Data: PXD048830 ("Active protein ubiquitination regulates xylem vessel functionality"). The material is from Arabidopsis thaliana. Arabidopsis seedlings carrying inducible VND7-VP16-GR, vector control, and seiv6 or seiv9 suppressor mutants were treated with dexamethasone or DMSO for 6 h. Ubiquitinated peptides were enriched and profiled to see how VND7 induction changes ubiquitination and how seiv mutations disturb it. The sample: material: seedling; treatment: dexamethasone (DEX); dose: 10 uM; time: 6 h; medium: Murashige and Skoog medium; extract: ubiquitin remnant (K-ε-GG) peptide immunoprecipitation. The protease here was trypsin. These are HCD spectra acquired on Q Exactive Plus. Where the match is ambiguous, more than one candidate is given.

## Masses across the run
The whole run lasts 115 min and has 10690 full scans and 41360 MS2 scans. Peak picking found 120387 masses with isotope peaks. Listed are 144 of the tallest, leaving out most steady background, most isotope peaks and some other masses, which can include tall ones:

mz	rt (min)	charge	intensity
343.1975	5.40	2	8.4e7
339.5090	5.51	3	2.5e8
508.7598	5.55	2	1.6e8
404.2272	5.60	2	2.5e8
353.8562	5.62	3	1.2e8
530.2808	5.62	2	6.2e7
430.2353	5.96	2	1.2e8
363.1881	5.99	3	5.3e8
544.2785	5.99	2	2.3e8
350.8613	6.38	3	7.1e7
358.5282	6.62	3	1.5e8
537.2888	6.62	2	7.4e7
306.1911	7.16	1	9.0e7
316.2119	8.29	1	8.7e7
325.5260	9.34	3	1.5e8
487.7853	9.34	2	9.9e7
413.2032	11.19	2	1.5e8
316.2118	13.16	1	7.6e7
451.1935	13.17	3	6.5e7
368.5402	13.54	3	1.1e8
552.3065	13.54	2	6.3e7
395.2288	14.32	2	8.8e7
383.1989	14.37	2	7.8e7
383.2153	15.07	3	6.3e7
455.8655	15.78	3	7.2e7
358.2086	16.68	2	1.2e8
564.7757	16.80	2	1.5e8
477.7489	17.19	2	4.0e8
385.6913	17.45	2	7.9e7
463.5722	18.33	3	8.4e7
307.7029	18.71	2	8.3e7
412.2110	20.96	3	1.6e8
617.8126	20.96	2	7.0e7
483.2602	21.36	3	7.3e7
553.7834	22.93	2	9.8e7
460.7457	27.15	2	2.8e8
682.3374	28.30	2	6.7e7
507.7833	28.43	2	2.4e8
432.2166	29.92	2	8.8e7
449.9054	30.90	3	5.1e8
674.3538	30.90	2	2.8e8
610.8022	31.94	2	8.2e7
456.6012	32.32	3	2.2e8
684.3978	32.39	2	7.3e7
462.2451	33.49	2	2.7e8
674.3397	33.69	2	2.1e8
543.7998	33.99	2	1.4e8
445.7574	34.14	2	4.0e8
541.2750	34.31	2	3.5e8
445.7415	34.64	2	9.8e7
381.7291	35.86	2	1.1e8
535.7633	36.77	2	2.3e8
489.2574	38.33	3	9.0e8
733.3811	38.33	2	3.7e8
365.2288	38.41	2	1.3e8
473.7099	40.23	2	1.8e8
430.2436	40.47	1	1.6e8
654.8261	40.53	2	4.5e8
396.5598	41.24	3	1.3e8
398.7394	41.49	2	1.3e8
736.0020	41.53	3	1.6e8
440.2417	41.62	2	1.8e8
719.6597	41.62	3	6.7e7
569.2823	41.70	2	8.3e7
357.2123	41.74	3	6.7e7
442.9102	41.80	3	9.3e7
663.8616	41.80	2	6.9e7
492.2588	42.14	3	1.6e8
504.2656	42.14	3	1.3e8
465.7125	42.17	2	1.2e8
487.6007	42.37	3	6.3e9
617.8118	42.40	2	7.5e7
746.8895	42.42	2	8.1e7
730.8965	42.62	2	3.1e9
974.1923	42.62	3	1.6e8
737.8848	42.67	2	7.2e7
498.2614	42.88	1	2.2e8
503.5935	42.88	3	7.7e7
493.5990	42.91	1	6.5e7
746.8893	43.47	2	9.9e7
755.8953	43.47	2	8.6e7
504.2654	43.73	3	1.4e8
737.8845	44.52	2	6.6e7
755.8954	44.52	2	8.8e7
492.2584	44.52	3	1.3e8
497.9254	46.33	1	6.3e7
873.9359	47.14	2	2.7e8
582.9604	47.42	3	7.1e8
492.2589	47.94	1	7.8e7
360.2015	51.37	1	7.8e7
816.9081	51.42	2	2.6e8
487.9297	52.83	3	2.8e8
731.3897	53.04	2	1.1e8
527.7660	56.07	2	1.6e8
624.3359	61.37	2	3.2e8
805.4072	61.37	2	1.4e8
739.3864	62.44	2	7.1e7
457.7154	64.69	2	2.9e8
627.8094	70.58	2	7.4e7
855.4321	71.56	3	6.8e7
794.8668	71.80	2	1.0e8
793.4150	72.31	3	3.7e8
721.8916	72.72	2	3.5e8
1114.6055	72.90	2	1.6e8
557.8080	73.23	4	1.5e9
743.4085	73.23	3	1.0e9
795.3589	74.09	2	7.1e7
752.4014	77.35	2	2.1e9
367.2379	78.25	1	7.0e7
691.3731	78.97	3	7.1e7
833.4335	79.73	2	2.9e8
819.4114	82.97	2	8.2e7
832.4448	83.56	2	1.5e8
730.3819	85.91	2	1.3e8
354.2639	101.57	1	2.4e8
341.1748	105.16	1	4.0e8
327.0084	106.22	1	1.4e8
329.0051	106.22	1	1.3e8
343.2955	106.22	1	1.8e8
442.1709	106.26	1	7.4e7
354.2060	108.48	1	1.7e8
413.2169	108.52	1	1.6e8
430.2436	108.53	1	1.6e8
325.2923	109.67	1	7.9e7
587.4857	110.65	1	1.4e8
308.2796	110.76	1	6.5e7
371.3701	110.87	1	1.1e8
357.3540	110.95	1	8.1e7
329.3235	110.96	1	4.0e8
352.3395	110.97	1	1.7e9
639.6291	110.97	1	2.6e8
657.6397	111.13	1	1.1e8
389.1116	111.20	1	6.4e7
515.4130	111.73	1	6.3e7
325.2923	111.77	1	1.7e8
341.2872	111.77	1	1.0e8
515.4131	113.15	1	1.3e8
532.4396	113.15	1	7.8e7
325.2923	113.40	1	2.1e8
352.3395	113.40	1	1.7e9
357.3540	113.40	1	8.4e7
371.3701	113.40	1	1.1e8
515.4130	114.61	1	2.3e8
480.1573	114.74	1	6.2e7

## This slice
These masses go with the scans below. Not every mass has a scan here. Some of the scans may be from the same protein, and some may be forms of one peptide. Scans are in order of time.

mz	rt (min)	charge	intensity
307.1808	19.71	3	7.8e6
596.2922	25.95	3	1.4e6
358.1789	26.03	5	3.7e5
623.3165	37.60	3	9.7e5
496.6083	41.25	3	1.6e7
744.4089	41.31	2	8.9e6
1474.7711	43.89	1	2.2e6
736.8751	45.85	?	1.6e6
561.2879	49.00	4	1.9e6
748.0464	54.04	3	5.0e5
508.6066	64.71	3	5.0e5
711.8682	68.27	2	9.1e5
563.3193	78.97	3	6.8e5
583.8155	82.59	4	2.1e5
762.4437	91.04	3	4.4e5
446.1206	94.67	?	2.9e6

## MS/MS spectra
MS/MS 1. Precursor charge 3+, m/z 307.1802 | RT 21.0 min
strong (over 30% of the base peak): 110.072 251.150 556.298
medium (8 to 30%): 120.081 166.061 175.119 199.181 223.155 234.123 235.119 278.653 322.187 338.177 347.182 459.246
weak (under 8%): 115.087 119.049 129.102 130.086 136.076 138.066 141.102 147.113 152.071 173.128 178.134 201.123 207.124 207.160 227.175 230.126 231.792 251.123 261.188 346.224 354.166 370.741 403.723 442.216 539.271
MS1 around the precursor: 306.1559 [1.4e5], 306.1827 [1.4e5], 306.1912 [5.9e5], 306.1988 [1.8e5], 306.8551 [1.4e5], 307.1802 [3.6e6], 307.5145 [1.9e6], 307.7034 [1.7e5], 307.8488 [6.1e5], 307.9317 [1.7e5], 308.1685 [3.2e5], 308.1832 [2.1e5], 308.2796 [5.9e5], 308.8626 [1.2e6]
Peptide call: LLHPHFR [99%]
Source protein: Lipoxygenase 2, chloroplastic (LOX2, P38418) (or a close relative)
Annotated peaks:
Imm-H: 110.072
Imm-F: 120.081
y1: 175.119
a2: 199.181
int. HP-CO: 207.124
int. LH-CO: 223.155
b2: 227.175
y3++: 230.126
y5+++: 231.792
int. HP: 235.119
int. LH: 251.150
y4++: 278.653
y2: 322.187
b3-H2O: 346.224
y5++: 347.182
y6++: 403.723
y3-NH3: 442.216
y3: 459.246
y4-NH3: 539.271
y4: 556.298

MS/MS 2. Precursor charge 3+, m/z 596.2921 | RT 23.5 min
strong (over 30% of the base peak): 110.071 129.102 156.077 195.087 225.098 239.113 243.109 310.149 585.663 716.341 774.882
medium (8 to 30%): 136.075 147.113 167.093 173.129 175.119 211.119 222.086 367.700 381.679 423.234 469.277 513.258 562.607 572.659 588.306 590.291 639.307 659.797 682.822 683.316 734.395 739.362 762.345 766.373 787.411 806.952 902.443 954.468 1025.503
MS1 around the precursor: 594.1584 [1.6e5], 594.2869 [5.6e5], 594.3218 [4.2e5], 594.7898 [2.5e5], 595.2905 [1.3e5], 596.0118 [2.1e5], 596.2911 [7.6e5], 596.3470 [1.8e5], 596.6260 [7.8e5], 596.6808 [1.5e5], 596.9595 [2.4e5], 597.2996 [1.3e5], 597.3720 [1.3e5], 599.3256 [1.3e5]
Peptide call: THAISHDAGYHQLISH [99%]
Source protein: Lipoxygenase 2, chloroplastic (LOX2, P38418)
Annotated peaks:
Imm-H: 110.071
Imm-Y: 136.075
y1: 156.077
a2: 211.119
y2-H2O: 225.098
b2: 239.113
y2: 243.109
b3: 310.149
y6++: 367.700
b7++: 381.679
b4: 423.234
y4: 469.277
y9++: 513.258
y15+++: 562.607
precursor-H2O+++: 590.291
y11++: 639.307
b12++: 659.797
y12++: 682.822
b13++: 716.341
y6: 734.395
y13++: 739.362
b7: 762.345
y14-NH3++: 766.373
y14++: 774.882
y8: 954.468
y9: 1025.503

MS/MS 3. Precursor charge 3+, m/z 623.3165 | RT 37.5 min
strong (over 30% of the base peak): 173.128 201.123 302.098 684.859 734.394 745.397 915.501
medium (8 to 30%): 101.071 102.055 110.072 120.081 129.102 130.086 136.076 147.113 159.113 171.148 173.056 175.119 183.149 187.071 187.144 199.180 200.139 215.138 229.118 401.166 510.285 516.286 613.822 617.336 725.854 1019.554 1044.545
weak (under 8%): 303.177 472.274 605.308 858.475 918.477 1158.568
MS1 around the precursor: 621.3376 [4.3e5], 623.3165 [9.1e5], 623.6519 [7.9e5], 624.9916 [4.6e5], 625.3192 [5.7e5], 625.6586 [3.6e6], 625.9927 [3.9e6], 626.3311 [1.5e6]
Peptide call: DGEVVPLDEK(+114.04)STSHLK [90%]
Source protein: Calcium-transporting ATPase 1 (ACA1, Q37145)
Annotated peaks:
Imm-E: 102.055
Imm-H: 110.072
y1-H2O: 129.102
y1-NH3: 130.086
y1: 147.113
b2: 173.056
b3: 302.098
b4: 401.166
y11++: 684.859
y12++: 734.394
y9: 1158.568

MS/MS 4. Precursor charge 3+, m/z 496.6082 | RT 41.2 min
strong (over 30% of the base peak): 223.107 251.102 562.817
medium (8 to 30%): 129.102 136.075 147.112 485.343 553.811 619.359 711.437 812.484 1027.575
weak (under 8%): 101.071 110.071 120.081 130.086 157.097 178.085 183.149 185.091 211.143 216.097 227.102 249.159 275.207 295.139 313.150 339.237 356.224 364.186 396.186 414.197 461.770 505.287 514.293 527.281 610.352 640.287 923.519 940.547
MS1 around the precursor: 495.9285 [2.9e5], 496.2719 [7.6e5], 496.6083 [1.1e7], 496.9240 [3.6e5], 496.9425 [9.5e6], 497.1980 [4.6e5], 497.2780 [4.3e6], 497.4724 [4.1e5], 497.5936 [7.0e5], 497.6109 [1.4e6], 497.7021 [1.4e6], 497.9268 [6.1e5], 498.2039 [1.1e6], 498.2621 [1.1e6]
Peptide call: SYLPSQTPEPLKK [99%]
Source protein: Lipoxygenase 2, chloroplastic (LOX2, P38418)
Annotated peaks:
Imm-Q: 101.071
y1-H2O: 129.102
y1-NH3: 130.086
Imm-Y: 136.075
y1: 147.112
int. PS-CO: 157.097
int. LP-CO: 183.149
int. PS: 185.091
int. LP: 211.143
int. SQ: 216.097
a2: 223.107
int. PE: 227.102
b2: 251.102
y2: 275.207
int. PSQ-H2O: 295.139
int. PSQ: 313.150
int. PLK: 339.237
y6++: 356.224
b3: 364.186
int. PSQT: 414.197
y8-H2O++: 461.770
y4: 485.343
y9-H2O++: 505.287
y9++: 514.293
y10-H2O++: 553.811
y10++: 562.817
y11-H2O++: 610.352
y11++: 619.359
int. PSQTPE: 640.287
y6: 711.437
y7: 812.484
y8-NH3: 923.519
y8: 940.547
y9: 1027.575

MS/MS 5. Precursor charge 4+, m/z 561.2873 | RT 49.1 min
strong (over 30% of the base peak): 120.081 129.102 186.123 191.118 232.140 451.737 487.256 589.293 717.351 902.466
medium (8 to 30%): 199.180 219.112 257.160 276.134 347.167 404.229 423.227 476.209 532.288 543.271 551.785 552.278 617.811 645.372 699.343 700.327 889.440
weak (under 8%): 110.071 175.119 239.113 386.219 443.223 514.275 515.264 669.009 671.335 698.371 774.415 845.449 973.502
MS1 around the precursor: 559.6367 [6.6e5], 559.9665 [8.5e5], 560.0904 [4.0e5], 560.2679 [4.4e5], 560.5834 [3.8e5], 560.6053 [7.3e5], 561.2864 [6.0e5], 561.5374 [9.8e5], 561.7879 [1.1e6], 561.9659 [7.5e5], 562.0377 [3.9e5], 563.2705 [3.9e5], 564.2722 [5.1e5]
Peptide call: THAISHDAGYHQLISHWLR [60%]
Source protein: Lipoxygenase 2, chloroplastic (LOX2, P38418), if the peptide is right
Annotated peaks:
Imm-H: 110.071
y1: 175.119
b2: 239.113
y5: 698.371

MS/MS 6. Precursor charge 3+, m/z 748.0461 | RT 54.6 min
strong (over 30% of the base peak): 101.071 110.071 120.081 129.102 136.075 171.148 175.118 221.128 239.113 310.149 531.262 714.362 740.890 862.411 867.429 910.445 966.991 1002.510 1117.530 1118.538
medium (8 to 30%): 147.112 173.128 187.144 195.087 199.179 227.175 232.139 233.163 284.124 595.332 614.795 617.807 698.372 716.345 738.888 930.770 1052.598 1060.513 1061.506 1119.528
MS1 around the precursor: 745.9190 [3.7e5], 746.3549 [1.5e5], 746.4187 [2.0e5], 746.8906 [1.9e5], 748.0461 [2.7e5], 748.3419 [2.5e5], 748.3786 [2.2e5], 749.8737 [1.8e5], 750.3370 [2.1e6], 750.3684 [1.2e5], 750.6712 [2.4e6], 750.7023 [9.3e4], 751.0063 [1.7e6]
Compared with scan 2, the neutral mass is about 455.26 Da heavier. The peaks in common include that scan's b2, b3 and b13++. Moved by the same mass, divided by the ion's charge: that scan's y2 to 698.372 (y5 here), y6++ to 595.332 (y9++ here), y9++ to 740.890 (y12++ here), y12++ to 910.445 (y15++ here), y13++ to 966.991 (y16++ here).
Peptide call: THAISHDAGYHQLISHWLR [99%]
Source protein: Lipoxygenase 2, chloroplastic (LOX2, P38418)
Annotated peaks:
Imm-Q: 101.071
Imm-H: 110.071
Imm-Y: 136.075
y1: 175.118
int. LI-CO: 199.179
int. LI: 227.175
b2: 239.113
b3: 310.149
y9++: 595.332
y5: 698.372
y18+++: 714.362
b13++: 716.345
y12++: 740.890
y15++: 910.445
y16++: 966.991
y17++: 1002.510
y8: 1052.598

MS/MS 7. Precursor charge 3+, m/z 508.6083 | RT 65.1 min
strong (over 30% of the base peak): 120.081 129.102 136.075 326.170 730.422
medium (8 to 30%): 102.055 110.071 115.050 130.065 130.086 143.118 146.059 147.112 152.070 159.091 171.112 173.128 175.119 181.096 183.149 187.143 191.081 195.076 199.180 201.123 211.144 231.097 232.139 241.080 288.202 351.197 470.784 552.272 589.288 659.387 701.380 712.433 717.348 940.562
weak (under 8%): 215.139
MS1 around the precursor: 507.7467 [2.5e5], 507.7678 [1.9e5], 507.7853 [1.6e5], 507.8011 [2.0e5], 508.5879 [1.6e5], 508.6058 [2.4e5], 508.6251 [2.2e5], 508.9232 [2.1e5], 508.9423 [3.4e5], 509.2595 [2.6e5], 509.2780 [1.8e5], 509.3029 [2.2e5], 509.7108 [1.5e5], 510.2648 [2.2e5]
Peptide call: EEPLDPIAEK(+114.04)LR [90%]
Source protein: Eukaryotic translation initiation factor 3 subunit J (At5g37475, Q8GRX2)
Annotated peaks:
a1: 102.055
y1: 175.119
a2: 231.097
b2-H2O: 241.080
y2: 288.202
y7++: 470.784
y4: 659.387
y5: 730.422
y7: 940.562

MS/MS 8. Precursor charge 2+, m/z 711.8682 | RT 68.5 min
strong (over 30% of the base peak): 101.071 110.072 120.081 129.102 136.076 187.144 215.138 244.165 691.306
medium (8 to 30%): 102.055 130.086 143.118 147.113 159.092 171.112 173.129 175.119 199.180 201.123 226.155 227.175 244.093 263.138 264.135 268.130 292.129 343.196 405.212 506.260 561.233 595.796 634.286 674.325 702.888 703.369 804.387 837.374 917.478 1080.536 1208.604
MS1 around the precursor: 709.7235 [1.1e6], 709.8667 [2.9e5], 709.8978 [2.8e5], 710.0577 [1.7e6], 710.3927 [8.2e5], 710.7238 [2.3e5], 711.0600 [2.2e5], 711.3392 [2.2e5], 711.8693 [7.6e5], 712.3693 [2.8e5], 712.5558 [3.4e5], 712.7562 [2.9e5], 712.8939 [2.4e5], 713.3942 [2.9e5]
Peptide call: TIQYLIGSGMDPK [99%]
Source protein: Stearoyl-[acyl-carrier-protein] 9-desaturase 1, chloroplastic (S-ACP-DES1, Q9LF04) (or a close relative)
Annotated peaks:
Imm-Q: 101.071
y1-H2O: 129.102
y1-NH3: 130.086
Imm-Y: 136.076
int. IG-CO: 143.118
y1: 147.113
int. IG: 171.112
a2: 187.144
int. LI-CO: 199.180
b2: 215.138
y2-H2O: 226.155
int. LI: 227.175
y2: 244.165
int. QY-CO: 264.135
int. QY: 292.129
b3: 343.196
int. IQY: 405.212
b4: 506.260
y11-H2O++: 595.796
y6: 634.286
y7: 691.306
y8: 804.387
y9: 917.478
y10: 1080.536
y11: 1208.604

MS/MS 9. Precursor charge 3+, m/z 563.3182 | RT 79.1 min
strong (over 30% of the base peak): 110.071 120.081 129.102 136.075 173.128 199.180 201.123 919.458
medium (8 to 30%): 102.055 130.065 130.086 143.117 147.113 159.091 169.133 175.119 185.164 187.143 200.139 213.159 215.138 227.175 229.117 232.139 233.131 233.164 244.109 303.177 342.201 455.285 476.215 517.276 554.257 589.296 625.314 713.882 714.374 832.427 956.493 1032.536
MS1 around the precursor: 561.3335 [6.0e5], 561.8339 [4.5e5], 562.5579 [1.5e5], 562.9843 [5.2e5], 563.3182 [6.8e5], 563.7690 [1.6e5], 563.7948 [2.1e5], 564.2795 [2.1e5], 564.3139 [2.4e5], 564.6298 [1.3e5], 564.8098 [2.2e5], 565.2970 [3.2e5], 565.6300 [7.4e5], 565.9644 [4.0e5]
Peptide call: SLLVELISAK(+114.04)TDQR at M+1 [85%]
Source protein: Lipoxygenase 2, chloroplastic (LOX2, P38418)
Annotated peaks:
Imm-E: 102.055
a2: 173.128
y1: 175.119
b2: 201.123
y2: 303.177
int. LVE: 342.201
int. LLVE: 455.285
y6: 832.427
y7: 919.458
y8: 1032.536

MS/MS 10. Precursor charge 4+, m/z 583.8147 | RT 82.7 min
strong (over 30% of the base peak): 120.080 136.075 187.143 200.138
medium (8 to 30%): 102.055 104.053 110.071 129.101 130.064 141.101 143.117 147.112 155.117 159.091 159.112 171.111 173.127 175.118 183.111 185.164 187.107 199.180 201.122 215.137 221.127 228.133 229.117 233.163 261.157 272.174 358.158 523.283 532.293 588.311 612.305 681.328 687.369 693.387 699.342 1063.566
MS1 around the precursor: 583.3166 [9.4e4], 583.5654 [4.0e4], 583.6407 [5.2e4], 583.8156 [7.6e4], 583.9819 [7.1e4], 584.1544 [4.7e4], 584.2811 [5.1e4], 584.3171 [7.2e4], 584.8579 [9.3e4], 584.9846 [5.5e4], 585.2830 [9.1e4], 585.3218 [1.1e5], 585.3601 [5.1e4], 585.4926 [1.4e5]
Peptide call: ARPSAESLDELVK(+114.04)QGISFAAK at M+1 [90%]
Source protein: Monodehydroascorbate reductase 1, peroxisomal (MDAR1, Q9LFA3)
Annotated peaks:
Imm-E: 102.055
Imm-F: 120.080
y1-H2O: 129.101
y1: 147.112
y2-H2O: 200.138
y2-NH3: 201.122
int. LDE: 358.158
y5: 523.283
y9++: 532.293
b6: 612.305
b7-H2O: 681.328
y7: 693.387
b7: 699.342

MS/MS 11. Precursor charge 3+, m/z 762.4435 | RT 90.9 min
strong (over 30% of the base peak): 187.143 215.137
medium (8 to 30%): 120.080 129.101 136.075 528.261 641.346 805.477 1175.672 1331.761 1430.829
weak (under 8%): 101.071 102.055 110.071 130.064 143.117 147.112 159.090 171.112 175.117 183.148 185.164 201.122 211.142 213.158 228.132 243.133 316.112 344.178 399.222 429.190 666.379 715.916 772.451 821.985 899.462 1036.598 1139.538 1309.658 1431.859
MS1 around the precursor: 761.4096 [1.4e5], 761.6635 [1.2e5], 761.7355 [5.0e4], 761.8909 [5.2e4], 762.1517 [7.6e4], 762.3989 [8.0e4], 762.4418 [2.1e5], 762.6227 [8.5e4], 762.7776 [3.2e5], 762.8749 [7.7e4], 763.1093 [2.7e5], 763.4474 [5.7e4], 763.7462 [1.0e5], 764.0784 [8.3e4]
Peptide call: TLEADIVIVGVGAK(+114.04)PLTSLFK [90%]
Source protein: Monodehydroascorbate reductase 1, peroxisomal (MDAR1, Q9LFA3)
Annotated peaks:
Imm-E: 102.055
Imm-F: 120.080
y1-H2O: 129.101
y1: 147.112
int. PL-CO: 183.148
int. IV-CO: 185.164
a2: 187.143
int. SL: 201.122
int. PL: 211.142
int. IV: 213.158
b2: 215.137
int. VGA: 228.132
int. LE: 243.133
int. EAD: 316.112
b3: 344.178
int. ADIV: 399.222
y12++: 666.379
y13++: 715.916
y14++: 772.451
y7: 805.477
y15++: 821.985
y10: 1175.672
y12: 1331.761
y13: 1430.829

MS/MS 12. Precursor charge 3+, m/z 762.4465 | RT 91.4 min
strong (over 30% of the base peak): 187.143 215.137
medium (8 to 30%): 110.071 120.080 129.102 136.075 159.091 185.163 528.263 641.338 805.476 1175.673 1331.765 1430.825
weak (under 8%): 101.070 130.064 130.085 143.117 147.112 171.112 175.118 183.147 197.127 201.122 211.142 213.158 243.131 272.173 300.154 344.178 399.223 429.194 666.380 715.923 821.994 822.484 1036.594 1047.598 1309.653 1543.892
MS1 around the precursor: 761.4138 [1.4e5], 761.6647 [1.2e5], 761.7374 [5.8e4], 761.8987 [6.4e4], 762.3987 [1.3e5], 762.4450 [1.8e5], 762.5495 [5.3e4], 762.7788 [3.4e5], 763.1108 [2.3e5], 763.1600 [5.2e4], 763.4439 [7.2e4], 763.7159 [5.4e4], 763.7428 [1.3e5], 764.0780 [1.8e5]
Same precursor as scan 11. Recurring here: that scan's y1, y7, y10, y12, y12++, y13, y13++ and y15++.
Peptide call: TLEADIVIVGVGAK(+114.04)PLTSLFK [90%]
Source protein: Monodehydroascorbate reductase 1, peroxisomal (MDAR1, Q9LFA3)
Annotated peaks:
Imm-F: 120.080
y1-H2O: 129.102
y1-NH3: 130.085
y1: 147.112
int. PL-CO: 183.147
int. IV-CO: 185.163
a2: 187.143
b2-H2O: 197.127
int. SL: 201.122
int. PL: 211.142
int. IV: 213.158
b2: 215.137
int. LE: 243.131
int. ADI: 300.154
b3: 344.178
int. ADIV: 399.223
int. LEAD: 429.194
y12++: 666.380
y13++: 715.923
y7: 805.476
y15++: 821.994
y8: 1047.598
y10: 1175.673
y12: 1331.765
y13: 1430.825
y14: 1543.892

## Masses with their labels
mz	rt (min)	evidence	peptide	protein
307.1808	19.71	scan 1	LLHPHFR	LOX2 (or a close relative)
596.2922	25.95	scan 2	THAISHDAGYHQLISH	LOX2
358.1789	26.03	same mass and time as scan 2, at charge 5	THAISHDAGYHQLISH	LOX2
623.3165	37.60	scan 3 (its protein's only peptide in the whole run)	DGEVVPLDEK(+114.04)STSHLK	ACA1 (rests on one peptide)
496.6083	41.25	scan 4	SYLPSQTPEPLKK	LOX2
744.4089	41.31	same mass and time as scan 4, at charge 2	SYLPSQTPEPLKK	LOX2
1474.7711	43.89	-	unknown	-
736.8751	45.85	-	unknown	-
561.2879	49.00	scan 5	THAISHDAGYHQLISHWLR (uncertain)	LOX2, if the peptide is right
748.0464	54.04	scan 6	THAISHDAGYHQLISHWLR	LOX2
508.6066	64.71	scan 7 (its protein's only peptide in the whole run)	EEPLDPIAEK(+114.04)LR	Eukaryotic translation initiation factor 3 subunit J (Q8GRX2) (rests on one peptide)
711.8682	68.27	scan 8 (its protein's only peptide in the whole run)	TIQYLIGSGMDPK	S-ACP-DES1 (or a close relative) (rests on one peptide)
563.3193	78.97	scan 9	SLLVELISAK(+114.04)TDQR at M+1	LOX2
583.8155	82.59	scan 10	ARPSAESLDELVK(+114.04)QGISFAAK at M+1	MDAR1
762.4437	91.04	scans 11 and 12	TLEADIVIVGVGAK(+114.04)PLTSLFK	MDAR1
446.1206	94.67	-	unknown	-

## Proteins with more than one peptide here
- Scans 1, 2, 4, 6 and 9: 5 peptides of Lipoxygenase 2, chloroplastic (LOX2, P38418). These scans cover residues 105-118, 202-214, 539-557 and 582-588 of its 896 residues. 1 of the peptides could also come from a close relative. Scan 5 may belong here too.
- Scans 10, 11 and 12: 2 peptides of Monodehydroascorbate reductase 1, peroxisomal (MDAR1, Q9LFA3). These scans cover residues 249-269 and 413-433 of its 434 residues.